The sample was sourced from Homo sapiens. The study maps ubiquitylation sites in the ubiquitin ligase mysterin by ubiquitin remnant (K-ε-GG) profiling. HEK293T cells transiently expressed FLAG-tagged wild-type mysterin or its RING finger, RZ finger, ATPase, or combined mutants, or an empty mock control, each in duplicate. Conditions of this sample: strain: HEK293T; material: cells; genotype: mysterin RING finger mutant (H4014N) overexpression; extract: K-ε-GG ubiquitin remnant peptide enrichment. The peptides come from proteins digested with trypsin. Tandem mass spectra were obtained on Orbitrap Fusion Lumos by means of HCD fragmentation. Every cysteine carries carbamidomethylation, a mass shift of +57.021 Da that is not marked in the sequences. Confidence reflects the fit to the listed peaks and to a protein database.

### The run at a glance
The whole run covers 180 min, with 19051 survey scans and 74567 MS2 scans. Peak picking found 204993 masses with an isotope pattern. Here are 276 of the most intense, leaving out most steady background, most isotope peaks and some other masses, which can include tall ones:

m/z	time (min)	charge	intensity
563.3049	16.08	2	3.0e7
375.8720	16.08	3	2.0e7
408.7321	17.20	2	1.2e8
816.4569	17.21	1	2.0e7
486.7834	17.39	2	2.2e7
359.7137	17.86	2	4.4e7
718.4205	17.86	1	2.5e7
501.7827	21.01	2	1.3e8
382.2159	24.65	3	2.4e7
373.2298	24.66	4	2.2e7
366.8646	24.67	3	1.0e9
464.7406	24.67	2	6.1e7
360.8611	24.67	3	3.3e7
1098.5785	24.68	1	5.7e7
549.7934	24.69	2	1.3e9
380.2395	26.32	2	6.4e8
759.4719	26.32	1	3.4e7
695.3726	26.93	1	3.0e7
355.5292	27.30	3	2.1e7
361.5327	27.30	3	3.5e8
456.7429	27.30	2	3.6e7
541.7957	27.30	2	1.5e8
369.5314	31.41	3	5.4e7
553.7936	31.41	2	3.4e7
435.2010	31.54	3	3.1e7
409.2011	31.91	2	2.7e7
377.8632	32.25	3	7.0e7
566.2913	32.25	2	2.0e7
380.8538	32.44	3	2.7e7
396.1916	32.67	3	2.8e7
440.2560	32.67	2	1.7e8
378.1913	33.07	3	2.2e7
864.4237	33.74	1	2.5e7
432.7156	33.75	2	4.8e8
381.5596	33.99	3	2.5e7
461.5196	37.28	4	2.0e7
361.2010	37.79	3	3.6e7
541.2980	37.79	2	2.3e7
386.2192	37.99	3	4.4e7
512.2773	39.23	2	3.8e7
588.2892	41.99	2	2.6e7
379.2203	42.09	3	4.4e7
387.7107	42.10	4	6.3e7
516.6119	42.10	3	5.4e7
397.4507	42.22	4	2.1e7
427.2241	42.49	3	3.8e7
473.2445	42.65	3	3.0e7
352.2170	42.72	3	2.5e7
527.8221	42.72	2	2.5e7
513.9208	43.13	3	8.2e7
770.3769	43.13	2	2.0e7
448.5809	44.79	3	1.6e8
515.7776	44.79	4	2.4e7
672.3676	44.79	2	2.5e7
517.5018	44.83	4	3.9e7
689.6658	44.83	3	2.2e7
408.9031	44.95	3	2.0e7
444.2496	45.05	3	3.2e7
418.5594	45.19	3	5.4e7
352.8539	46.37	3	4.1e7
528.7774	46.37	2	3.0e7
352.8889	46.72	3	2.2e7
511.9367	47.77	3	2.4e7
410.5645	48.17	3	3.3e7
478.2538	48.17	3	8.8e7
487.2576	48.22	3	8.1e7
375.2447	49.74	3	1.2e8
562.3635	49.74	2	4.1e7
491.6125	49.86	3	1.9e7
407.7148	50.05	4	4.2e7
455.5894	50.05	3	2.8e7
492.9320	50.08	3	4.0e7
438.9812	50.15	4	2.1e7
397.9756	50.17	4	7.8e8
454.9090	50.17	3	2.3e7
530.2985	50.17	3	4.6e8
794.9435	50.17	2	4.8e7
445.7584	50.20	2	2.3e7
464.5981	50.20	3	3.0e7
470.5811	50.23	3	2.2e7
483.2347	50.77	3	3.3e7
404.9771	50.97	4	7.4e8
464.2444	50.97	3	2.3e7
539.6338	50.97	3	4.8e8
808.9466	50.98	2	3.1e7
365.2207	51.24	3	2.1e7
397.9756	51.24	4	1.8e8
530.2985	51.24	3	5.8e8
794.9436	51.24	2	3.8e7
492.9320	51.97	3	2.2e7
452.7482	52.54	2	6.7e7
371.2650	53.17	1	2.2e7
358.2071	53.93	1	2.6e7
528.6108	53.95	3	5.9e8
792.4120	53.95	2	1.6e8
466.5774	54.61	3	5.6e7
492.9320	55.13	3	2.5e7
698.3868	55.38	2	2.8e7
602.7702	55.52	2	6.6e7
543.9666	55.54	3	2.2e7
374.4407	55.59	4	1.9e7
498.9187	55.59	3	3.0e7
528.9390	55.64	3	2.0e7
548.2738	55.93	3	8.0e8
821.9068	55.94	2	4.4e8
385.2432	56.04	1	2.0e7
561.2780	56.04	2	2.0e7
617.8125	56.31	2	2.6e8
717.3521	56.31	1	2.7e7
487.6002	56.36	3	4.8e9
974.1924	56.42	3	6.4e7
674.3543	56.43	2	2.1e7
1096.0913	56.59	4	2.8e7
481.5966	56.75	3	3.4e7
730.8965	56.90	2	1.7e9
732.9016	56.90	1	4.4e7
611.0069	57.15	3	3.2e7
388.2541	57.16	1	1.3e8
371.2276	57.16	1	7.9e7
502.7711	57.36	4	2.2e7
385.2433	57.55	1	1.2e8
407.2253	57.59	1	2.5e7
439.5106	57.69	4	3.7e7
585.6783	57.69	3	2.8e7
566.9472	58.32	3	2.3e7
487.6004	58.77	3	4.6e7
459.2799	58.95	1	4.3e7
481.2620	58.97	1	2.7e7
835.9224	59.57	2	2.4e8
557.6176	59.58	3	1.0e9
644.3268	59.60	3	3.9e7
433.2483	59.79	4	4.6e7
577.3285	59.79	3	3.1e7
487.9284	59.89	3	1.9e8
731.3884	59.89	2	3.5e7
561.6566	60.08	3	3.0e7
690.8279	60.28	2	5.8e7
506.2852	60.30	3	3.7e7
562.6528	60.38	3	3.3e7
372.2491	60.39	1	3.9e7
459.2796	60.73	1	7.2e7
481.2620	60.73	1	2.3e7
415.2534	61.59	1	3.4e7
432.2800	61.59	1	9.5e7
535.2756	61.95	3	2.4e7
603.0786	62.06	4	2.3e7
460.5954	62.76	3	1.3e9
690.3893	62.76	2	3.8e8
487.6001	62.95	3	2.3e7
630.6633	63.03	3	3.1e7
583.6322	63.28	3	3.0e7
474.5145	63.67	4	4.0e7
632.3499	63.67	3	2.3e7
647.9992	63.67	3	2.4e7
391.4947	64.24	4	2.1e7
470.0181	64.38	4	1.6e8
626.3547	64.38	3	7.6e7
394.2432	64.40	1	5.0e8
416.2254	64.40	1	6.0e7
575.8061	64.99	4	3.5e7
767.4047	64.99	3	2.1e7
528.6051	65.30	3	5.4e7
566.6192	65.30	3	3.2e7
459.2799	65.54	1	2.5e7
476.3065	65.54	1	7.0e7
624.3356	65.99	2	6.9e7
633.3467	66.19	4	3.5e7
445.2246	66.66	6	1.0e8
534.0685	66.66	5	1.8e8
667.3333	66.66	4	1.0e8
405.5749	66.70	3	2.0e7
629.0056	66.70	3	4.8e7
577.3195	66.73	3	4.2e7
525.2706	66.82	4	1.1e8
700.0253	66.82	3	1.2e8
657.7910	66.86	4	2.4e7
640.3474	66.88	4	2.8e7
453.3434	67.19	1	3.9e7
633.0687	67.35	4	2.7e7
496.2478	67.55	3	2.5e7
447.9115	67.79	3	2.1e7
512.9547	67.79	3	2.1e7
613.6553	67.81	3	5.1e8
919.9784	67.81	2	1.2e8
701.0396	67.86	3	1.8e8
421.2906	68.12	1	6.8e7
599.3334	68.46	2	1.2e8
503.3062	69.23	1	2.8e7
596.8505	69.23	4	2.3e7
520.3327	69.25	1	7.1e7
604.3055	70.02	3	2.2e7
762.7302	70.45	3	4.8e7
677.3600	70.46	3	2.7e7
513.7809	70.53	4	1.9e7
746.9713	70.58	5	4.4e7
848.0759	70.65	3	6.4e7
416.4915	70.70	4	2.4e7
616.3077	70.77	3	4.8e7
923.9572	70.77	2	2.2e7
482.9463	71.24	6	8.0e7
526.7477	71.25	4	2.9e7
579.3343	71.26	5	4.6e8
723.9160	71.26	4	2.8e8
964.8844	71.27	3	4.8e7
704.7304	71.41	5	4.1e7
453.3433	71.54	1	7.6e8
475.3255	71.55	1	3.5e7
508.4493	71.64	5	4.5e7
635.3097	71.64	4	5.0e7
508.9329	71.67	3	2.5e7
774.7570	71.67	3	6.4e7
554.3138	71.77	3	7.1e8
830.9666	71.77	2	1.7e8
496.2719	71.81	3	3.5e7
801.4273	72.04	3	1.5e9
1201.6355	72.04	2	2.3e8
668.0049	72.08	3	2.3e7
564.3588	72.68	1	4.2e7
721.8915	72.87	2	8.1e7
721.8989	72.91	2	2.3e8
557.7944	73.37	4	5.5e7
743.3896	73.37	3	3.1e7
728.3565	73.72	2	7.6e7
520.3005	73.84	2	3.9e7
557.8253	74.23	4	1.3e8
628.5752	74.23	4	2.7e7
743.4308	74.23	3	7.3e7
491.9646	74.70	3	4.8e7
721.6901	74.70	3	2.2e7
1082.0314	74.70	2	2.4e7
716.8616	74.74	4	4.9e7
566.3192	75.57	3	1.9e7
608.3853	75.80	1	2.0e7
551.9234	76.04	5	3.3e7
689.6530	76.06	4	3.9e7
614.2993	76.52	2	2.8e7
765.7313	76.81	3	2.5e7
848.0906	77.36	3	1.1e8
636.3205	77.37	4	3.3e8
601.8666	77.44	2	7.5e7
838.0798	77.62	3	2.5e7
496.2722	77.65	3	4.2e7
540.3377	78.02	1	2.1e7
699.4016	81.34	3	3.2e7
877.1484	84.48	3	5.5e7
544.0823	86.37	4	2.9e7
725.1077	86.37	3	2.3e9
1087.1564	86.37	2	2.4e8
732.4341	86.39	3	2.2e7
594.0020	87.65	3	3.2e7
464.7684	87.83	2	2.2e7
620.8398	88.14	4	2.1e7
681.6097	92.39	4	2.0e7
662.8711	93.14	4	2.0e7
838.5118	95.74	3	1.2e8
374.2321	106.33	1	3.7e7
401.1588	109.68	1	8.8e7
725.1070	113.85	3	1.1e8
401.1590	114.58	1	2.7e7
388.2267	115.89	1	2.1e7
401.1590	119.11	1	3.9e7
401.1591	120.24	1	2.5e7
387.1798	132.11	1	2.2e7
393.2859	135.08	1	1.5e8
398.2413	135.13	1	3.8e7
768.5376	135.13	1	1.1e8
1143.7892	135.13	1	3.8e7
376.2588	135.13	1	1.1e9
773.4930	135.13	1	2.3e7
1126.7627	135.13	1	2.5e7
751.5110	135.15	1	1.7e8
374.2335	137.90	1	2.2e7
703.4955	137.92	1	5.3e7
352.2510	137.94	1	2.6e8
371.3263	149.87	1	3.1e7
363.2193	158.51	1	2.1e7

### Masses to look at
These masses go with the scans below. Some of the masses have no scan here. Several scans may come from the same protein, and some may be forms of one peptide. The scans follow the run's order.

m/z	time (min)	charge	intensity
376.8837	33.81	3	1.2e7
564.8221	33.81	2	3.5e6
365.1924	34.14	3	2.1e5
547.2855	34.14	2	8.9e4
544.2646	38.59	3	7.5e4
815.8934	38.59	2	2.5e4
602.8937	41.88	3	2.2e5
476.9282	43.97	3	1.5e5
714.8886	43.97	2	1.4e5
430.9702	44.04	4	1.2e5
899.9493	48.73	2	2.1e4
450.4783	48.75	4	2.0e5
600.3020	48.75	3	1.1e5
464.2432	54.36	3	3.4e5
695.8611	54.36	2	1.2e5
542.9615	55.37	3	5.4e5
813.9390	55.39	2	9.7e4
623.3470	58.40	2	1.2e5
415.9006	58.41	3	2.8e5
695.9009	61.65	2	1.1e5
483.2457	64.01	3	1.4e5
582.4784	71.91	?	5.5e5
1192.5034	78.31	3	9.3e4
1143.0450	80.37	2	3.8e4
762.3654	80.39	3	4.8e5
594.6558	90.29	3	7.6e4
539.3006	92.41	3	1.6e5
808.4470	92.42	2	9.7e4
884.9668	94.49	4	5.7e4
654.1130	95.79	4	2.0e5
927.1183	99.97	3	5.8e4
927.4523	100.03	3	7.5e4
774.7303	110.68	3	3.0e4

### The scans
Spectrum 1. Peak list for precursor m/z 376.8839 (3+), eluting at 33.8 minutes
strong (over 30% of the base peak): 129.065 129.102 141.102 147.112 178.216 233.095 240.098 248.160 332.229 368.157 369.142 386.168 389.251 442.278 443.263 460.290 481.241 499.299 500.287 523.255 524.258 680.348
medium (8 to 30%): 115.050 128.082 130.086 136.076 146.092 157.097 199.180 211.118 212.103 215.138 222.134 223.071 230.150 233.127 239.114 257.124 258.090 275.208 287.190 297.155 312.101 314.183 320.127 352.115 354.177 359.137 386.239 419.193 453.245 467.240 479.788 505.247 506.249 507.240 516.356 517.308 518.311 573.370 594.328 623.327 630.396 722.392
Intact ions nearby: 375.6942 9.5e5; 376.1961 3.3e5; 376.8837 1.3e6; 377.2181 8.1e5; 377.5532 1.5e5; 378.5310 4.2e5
Best match: QQELIQK[GG]K (prob. 99%)
From: ATP-dependent DNA helicase Q1 (RECQL, P46063)
Peak annotations:
147.112	y(1)
389.251	y(2)
517.308	y(3)
630.396	y(4)
257.124	b(2)
386.168	b(3)
129.102	y(1)-H2O
130.086	y(1)-NH3
499.299	y(3)-H2O
500.287	y(3)-NH3
239.114	b(2)-H2O
240.098	b(2)-NH3
368.157	b(3)-H2O
369.142	b(3)-NH3
481.241	b(4)-H2O
594.328	b(5)-H2O
722.392	b(6)-H2O

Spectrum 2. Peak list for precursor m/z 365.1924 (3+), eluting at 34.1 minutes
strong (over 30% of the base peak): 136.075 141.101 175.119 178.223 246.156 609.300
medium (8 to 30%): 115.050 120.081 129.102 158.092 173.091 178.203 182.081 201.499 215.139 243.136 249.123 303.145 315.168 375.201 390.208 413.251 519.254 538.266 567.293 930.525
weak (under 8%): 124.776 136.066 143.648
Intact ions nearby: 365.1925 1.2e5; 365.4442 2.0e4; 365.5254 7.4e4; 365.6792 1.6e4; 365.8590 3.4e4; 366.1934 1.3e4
Best match: LEK[GG]AYEAR (prob. 99%)
From: ATP-dependent DNA helicase Q1 (RECQL, P46063)
Peak annotations:
175.119	y(1)
246.156	y(2)
375.201	y(3)
538.266	y(4)
609.300	y(5)
243.136	b(2)
158.092	y(1)-NH3
215.139	a(2)
136.075	imm Y

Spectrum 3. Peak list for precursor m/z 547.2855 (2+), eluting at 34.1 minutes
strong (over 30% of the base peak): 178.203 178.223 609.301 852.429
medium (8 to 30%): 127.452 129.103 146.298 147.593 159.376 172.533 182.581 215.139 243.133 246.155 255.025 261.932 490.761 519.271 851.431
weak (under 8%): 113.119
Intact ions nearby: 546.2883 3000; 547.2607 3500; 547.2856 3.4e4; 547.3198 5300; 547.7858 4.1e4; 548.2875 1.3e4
The same neutral mass as scan 2, at another charge and at about the same time. The peaks in common include scan 2's b(2), y(2) and y(5).
Best match: LEK[GG]AYEAR (prob. 90%)
From: ATP-dependent DNA helicase Q1 (RECQL, P46063)
Peak annotations:
246.155	y(2)
609.301	y(5)
851.431	y(6)
243.133	b(2)
215.139	a(2)

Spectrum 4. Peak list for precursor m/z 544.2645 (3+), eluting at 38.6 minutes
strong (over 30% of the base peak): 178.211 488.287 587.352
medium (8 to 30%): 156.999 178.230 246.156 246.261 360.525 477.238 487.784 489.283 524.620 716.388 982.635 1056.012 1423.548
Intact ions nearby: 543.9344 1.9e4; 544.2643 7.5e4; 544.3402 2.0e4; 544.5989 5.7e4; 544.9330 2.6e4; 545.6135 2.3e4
Best match: SNK[GG]DGGNQEVEIAR (prob. 90%)
From: cAMP-dependent protein kinase type II-alpha regulatory subunit (PRKAR2A, P13861)
Peak annotations:
246.156	y(2)
488.287	y(4)
587.352	y(5)
716.388	y(6)
477.238	y(12)+++

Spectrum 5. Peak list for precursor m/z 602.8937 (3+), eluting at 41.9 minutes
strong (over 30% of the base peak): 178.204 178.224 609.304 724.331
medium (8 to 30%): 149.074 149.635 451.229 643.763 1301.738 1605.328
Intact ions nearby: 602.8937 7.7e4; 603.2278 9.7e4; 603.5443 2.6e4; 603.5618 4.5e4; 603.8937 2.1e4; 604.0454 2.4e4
Best match: MCDNCCK[GG]DSAFER (prob. 90%)
From: ATP-dependent DNA helicase Q1 (RECQL, P46063)
Peak annotations:
451.229	y(3)
609.304	y(5)
724.331	y(6)
643.763	y(9)++

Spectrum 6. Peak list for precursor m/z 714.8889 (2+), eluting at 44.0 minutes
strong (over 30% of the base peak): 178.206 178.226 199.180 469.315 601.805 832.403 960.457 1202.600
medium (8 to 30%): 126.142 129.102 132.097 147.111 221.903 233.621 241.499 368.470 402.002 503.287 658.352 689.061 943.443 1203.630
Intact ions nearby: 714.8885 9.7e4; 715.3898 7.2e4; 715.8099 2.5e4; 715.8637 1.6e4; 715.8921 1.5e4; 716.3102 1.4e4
Best match: ILK[GG]QAEELNEK (prob. 99%)
From: ATP-dependent DNA helicase Q1 (RECQL, P46063)
Peak annotations:
147.111	y(1)
503.287	y(4)
832.403	y(7)
960.457	y(8)
1202.600	y(9)
601.805	y(9)++
658.352	y(10)++
469.315	b(3)
129.102	y(1)-H2O
943.443	y(8)-NH3
199.180	a(2)

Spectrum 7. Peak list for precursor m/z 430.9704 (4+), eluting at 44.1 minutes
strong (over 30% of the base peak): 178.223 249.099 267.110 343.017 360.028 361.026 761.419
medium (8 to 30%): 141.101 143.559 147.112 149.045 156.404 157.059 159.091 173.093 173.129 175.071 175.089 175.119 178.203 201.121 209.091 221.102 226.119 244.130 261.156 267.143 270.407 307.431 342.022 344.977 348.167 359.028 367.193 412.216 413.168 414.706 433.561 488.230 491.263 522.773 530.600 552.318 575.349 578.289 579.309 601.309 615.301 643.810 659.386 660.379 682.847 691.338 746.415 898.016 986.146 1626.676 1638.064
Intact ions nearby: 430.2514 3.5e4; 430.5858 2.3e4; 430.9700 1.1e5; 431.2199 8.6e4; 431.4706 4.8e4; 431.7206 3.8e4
Best match: EHVK[GG]WVHAEMVNK (prob. 99%)
From: ATP-dependent DNA helicase Q1 (RECQL, P46063)
Peak annotations:
147.112	y(1)
261.156	y(2)
491.263	y(4)
691.338	y(6)
414.706	y(7)++
267.110	b(2)
244.130	y(2)-NH3
249.099	b(2)-H2O
348.167	b(3)-H2O
159.091	imm W

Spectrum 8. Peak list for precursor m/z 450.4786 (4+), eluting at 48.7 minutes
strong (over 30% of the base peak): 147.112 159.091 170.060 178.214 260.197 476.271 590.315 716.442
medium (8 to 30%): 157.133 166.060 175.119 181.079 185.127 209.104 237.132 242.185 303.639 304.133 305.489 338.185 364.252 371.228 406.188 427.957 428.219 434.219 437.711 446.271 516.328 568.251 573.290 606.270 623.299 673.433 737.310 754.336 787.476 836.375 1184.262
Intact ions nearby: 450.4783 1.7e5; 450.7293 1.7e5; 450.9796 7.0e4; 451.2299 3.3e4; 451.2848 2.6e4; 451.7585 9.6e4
Best match: WVHAEMVNK[GG]NSELK (prob. 90%)
From: ATP-dependent DNA helicase Q1 (RECQL, P46063)
Peak annotations:
147.112	y(1)
260.197	y(2)
476.271	y(4)
590.315	y(5)
623.299	b(5)
754.336	b(6)
242.185	y(2)-H2O
371.228	y(3)-H2O
573.290	y(5)-NH3
159.091	imm W

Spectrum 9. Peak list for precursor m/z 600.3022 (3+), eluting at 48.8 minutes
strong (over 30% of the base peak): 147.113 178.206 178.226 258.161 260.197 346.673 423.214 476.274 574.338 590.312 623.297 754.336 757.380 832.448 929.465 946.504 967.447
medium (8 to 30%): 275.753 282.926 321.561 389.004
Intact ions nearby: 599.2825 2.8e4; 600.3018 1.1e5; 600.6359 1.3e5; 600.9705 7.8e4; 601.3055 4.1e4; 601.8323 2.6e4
The same neutral mass as scan 8, in a different charge state and at about the same time. Shared peaks include scan 8's b(5), b(6), y(1), y(2), y(4) and y(5).
Best match: WVHAEMVNK[GG]NSELK (prob. 99%)
From: ATP-dependent DNA helicase Q1 (RECQL, P46063)
Peak annotations:
147.113	y(1)
260.197	y(2)
476.274	y(4)
590.312	y(5)
832.448	y(6)
946.504	y(7)
757.380	y(12)++
423.214	b(3)
623.297	b(5)
754.336	b(6)
967.447	b(8)
929.465	y(7)-NH3
258.161	a(2)

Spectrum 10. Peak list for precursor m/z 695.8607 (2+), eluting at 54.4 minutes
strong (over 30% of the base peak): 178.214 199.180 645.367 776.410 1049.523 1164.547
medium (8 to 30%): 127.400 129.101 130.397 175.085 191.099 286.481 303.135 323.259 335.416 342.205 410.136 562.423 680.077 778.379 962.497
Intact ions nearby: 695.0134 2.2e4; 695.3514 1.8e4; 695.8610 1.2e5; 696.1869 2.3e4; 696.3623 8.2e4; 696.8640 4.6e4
Best match: LIDSWMGK[GG]GAAK (prob. 85%)
From: ATP-dependent DNA helicase Q1 (RECQL, P46063)
Peak annotations:
645.367	y(6)
776.410	y(7)
962.497	y(8)
1049.523	y(9)
1164.547	y(10)
342.205	b(3)
129.101	y(1)-H2O
199.180	a(2)

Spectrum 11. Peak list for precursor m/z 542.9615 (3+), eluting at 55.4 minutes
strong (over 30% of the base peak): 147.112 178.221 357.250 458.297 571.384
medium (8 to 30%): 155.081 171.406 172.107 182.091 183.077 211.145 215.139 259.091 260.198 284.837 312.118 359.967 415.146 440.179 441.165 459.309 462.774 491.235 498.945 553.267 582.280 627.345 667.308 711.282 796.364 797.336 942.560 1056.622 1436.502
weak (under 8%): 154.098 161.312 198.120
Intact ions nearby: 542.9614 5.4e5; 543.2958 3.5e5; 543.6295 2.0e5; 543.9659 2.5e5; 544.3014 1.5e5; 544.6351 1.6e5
Best match: QAEELNEK[GG]LTPLK (prob. 99%)
From: ATP-dependent DNA helicase Q1 (RECQL, P46063)
Peak annotations:
147.112	y(1)
260.198	y(2)
357.250	y(3)
458.297	y(4)
571.384	y(5)
942.560	y(7)
1056.622	y(8)
462.774	y(7)-H2O++
182.091	b(2)-H2O
183.077	b(2)-NH3
312.118	b(3)-NH3
440.179	b(4)-H2O
441.165	b(4)-NH3
553.267	b(5)-H2O
667.308	b(6)-H2O
797.336	b(7)-NH3
172.107	a(2)
211.145	internal PL
215.139	internal LT
259.091	internal EE

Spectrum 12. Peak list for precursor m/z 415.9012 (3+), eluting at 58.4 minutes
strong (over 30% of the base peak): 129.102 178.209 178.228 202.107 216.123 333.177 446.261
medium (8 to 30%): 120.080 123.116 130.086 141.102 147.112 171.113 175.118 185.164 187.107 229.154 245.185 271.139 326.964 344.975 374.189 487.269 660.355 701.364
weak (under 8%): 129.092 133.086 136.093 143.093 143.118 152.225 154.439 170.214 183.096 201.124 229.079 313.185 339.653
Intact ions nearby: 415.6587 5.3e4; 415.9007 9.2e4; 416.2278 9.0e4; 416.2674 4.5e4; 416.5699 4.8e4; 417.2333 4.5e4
Best match: MK[GG]IVDVIGEK (prob. 99%)
From: cAMP-dependent protein kinase type II-alpha regulatory subunit (PRKAR2A, P13861)
Peak annotations:
147.112	y(1)
333.177	y(3)
446.261	y(4)
660.355	y(6)
374.189	b(2)
487.269	b(3)
701.364	b(5)
129.102	y(1)-H2O
130.086	y(1)-NH3

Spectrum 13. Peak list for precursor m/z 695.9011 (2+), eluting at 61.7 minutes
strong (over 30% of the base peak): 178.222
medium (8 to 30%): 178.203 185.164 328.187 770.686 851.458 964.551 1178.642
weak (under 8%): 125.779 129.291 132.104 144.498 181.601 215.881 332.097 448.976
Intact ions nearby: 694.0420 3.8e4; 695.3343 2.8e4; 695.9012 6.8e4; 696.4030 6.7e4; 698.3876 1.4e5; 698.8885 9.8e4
Best match: IVDVIGEK[GG]IYK (prob. 75%) or IVDVIGEKIYK[GG] (prob. 15%)
From: cAMP-dependent protein kinase type II-alpha regulatory subunit (PRKAR2A, P13861)
Peak annotations, taking the likeliest candidate:
851.458	y(6)
964.551	y(7)
1178.642	y(9)
328.187	b(3)
185.164	a(2)

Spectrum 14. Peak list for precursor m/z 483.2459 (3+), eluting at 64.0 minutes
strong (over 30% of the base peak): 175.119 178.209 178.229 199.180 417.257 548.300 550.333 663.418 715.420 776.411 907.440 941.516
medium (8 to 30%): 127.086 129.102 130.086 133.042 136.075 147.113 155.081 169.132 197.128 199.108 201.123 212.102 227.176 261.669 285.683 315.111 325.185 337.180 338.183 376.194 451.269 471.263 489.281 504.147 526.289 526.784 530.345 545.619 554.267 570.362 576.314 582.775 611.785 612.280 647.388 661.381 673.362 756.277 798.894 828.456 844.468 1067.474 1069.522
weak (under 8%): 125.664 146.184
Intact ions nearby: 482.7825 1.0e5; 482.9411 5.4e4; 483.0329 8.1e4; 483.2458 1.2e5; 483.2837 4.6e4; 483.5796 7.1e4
Best match: LLGPCMDIMK[GG]R (prob. 99%)
From: cAMP-dependent protein kinase type II-alpha regulatory subunit (PRKAR2A, P13861)
Peak annotations:
175.119	y(1)
417.257	y(2)
548.300	y(3)
661.381	y(4)
776.411	y(5)
907.440	y(6)
1067.474	y(7)
582.775	y(8)++
227.176	b(2)
199.180	a(2)
315.111	internal GPC
133.042	imm C(cam)

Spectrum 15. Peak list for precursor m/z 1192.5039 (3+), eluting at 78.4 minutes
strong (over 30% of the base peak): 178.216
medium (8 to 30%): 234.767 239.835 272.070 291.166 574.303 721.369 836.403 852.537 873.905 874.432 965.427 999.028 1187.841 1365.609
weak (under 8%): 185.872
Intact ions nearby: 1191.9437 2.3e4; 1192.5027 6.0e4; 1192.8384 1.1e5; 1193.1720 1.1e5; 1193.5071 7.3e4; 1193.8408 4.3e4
Best match: QCLEDSDAGASNEYDSSPAAWNK[GG]EDFPWSGK (prob. 60%)
From: ATP-dependent DNA helicase Q1 (RECQL, P46063), if the peptide is right
Peak annotations:
291.166	y(3)
574.303	y(5)
721.369	y(6)
836.403	y(7)
965.427	y(8)
873.905	y(14)++
272.070	b(2)-NH3

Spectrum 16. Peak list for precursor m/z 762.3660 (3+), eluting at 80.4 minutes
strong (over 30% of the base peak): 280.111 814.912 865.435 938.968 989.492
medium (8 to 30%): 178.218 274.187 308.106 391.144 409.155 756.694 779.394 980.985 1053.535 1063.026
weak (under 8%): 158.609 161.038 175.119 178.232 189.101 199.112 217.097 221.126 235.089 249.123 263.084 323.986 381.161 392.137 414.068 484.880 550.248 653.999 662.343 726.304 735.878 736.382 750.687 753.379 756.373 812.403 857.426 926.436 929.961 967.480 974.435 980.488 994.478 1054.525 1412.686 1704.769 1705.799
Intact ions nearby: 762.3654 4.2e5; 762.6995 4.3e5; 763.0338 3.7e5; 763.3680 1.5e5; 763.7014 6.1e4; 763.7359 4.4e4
Best match: CFTFTASFNRPNLYYEVR (prob. 99%)
From: ATP-dependent DNA helicase Q1 (RECQL, P46063)
Peak annotations:
175.119	y(1)
274.187	y(2)
1053.535	y(8)
662.343	y(10)++
735.878	y(11)++
779.394	y(12)++
814.912	y(13)++
865.435	y(14)++
938.968	y(15)++
989.492	y(16)++
1063.026	y(17)++
308.106	b(2)
409.155	b(3)
929.961	y(15)-H2O++
980.488	y(16)-H2O++
980.985	y(16)-NH3++
391.144	b(3)-H2O
280.111	a(2)
381.161	a(3)
756.694	parent-NH3+++
221.126	internal FT-CO
249.123	internal FT
736.382	y(11)++ 13C

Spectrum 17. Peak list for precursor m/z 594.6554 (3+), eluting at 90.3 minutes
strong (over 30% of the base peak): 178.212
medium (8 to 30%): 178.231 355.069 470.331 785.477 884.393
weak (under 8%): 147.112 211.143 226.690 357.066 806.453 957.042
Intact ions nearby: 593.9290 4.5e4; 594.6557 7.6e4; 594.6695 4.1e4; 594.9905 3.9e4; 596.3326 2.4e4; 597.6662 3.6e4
Best match: K[GG]MFESFIESVPLLK (prob. 90%)
From: cAMP-dependent protein kinase type II-alpha regulatory subunit (PRKAR2A, P13861)
Peak annotations:
147.112	y(1)
470.331	y(4)
785.477	y(7)
884.393	b(6)

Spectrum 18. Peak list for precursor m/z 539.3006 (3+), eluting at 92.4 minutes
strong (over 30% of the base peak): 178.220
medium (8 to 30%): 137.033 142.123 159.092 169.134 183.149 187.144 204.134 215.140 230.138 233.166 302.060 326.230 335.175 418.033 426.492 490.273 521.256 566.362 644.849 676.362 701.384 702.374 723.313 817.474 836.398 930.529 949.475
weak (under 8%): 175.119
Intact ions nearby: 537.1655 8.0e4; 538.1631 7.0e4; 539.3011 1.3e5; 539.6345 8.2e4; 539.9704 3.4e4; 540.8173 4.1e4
Best match: LTPLK[GG]LIDSWMGK (prob. 99%)
From: ATP-dependent DNA helicase Q1 (RECQL, P46063)
Peak annotations:
204.134	y(2)
335.175	y(3)
521.256	y(4)
723.313	y(6)
836.398	y(7)
949.475	y(8)
701.384	y(11)++
215.140	b(2)
187.144	a(2)
159.092	imm W

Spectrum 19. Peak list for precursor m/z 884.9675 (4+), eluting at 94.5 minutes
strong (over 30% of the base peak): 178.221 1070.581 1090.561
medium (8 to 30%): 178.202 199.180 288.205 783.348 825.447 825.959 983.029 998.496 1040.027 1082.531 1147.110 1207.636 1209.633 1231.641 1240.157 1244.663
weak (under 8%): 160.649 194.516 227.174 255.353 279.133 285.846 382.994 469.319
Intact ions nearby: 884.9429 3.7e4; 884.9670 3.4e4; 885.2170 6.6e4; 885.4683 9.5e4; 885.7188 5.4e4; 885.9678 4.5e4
Best match: LIK[GG]IMSMQGQITDSNISEILHPEVQTLDLR (prob. 90%)
From: Protein AMN1 homolog (AMN1, Q8IY45)
Peak annotations:
288.205	y(2)
1070.581	y(9)
1207.636	y(10)
825.447	y(14)++
1040.027	y(18)++
1090.561	y(19)++
1147.110	y(20)++
227.174	b(2)
469.319	b(3)
1244.663	b(10)
199.180	a(2)

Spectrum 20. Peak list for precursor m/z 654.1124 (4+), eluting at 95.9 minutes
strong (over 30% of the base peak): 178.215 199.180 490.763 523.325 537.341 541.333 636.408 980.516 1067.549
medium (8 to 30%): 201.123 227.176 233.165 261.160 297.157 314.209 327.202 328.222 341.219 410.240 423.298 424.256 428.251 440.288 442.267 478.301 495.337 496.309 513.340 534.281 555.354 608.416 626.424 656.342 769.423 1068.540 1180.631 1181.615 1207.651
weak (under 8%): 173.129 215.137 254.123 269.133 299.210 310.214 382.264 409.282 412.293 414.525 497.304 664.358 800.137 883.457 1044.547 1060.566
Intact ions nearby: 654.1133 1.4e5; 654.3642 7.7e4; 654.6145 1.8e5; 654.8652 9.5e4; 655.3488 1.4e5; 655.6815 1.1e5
Best match: LLSLVK[GG]EEFLFLSPNLDSHGLK (prob. 90%)
From: Uncharacterized protein C3orf38 (C3orf38, Q5JPI3)
Peak annotations:
656.342	y(6)
769.423	y(7)
883.457	y(8)
980.516	y(9)
490.763	y(9)++
1067.549	y(10)
534.281	y(10)++
1180.631	y(11)
664.358	y(12)++
1044.547	y(17)++
227.176	b(2)
314.209	b(3)
299.210	y(3)-H2O
409.282	b(4)-H2O
199.180	a(2)

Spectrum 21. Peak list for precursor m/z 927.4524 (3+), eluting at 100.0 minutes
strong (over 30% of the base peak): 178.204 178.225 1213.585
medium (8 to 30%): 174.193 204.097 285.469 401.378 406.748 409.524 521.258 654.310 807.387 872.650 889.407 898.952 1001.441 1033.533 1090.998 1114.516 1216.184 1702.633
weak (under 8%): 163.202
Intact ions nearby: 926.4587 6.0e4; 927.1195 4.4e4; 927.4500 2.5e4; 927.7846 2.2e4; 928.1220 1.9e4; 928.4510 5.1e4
Best match: NISHYEEQLVK[GG]MFGSSVDLGNLGQ as its M+1 isotope (prob. 60%)
From: cAMP-dependent protein kinase type II-alpha regulatory subunit (PRKAR2A, P13861), if the peptide is right
Peak annotations:
204.097	y(2)
1001.441	b(8)
1114.516	b(9)
1213.585	b(10)
521.258	internal K[GG]MF

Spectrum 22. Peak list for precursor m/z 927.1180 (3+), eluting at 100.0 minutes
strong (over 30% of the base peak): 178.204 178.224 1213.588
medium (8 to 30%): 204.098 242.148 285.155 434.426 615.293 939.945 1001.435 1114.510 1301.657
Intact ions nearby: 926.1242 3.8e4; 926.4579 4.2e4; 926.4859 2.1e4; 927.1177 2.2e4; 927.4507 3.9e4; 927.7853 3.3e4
Best match: NISHYEEQLVK[GG]MFGSSVDLGNLGQ (prob. 60%)
From: cAMP-dependent protein kinase type II-alpha regulatory subunit (PRKAR2A, P13861), if the peptide is right
Peak annotations:
204.098	y(2)
615.293	b(5)
1001.435	b(8)
1114.510	b(9)
1213.588	b(10)
285.155	internal LGN

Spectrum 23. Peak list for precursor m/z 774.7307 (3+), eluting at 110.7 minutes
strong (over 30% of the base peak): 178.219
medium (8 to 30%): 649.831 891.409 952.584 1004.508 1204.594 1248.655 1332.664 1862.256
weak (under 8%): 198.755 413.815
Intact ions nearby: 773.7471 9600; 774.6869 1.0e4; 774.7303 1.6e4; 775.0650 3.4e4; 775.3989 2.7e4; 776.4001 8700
Best match: VSSDFLDLIQSLLCGQK[GG]ER (prob. 60%)
From: Citron Rho-interacting kinase (CIT, O14578), if the peptide is right
Peak annotations:
891.409	y(6)
1004.508	y(7)
1204.594	y(9)
1332.664	y(10)

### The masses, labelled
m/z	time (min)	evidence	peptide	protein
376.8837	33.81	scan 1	QQELIQK[GG]K	RECQL
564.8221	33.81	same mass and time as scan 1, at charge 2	QQELIQK[GG]K	RECQL
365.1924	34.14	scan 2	LEK[GG]AYEAR	RECQL
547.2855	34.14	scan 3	LEK[GG]AYEAR	RECQL
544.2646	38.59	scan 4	SNK[GG]DGGNQEVEIAR	PRKAR2A
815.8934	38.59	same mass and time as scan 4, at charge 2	SNK[GG]DGGNQEVEIAR	PRKAR2A
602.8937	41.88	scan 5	MCDNCCK[GG]DSAFER	RECQL
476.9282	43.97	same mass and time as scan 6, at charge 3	ILK[GG]QAEELNEK	RECQL
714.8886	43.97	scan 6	ILK[GG]QAEELNEK	RECQL
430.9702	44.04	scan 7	EHVK[GG]WVHAEMVNK	RECQL
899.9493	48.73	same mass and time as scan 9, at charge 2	WVHAEMVNK[GG]NSELK	RECQL
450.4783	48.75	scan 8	WVHAEMVNK[GG]NSELK	RECQL
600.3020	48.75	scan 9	WVHAEMVNK[GG]NSELK	RECQL
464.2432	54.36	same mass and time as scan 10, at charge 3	LIDSWMGK[GG]GAAK	RECQL
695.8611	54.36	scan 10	LIDSWMGK[GG]GAAK	RECQL
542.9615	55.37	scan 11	QAEELNEK[GG]LTPLK	RECQL
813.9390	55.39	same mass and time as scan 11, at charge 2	QAEELNEK[GG]LTPLK	RECQL
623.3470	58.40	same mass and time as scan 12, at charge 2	MK[GG]IVDVIGEK	PRKAR2A
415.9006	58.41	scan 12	MK[GG]IVDVIGEK	PRKAR2A
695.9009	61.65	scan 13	IVDVIGEK[GG]IYK (site uncertain)	PRKAR2A
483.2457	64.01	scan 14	LLGPCMDIMK[GG]R	PRKAR2A
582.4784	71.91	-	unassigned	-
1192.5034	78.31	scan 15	QCLEDSDAGASNEYDSSPAAWNK[GG]EDFPWSGK (uncertain)	RECQL, if the peptide is right
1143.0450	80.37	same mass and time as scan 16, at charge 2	CFTFTASFNRPNLYYEVR	RECQL
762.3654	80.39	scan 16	CFTFTASFNRPNLYYEVR	RECQL
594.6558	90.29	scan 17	K[GG]MFESFIESVPLLK	PRKAR2A
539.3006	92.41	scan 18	LTPLK[GG]LIDSWMGK	RECQL
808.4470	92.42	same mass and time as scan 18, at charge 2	LTPLK[GG]LIDSWMGK	RECQL
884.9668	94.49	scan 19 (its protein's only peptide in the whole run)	LIK[GG]IMSMQGQITDSNISEILHPEVQTLDLR	AMN1 (rests on one peptide)
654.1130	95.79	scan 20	LLSLVK[GG]EEFLFLSPNLDSHGLK	C3orf38
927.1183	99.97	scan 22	NISHYEEQLVK[GG]MFGSSVDLGNLGQ (uncertain)	PRKAR2A, if the peptide is right
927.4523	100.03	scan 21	NISHYEEQLVK[GG]MFGSSVDLGNLGQ as its M+1 isotope (uncertain)	PRKAR2A, if the peptide is right
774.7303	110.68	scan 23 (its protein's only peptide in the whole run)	VSSDFLDLIQSLLCGQK[GG]ER (uncertain)	CIT, if the peptide is right (rests on one peptide)

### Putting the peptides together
- Scans 1, 2, 3, 5, 6, 7, 8, 9, 10, 11, 16 and 18: 10 peptides of ATP-dependent DNA helicase Q1 (RECQL, P46063). These scans cover residues 32-39, 168-185, 204-211, 274-291, 474-486 and 499-526 of its 649 residues. Scan 15 may belong here too.
- Scans 4, 12, 13, 14 and 17: 5 peptides of cAMP-dependent protein kinase type II-alpha regulatory subunit (PRKAR2A, P13861). These scans cover residues 250-263, 271-283, 316-329 and 370-380 of its 404 residues. Scans 21 and 22 may belong here too.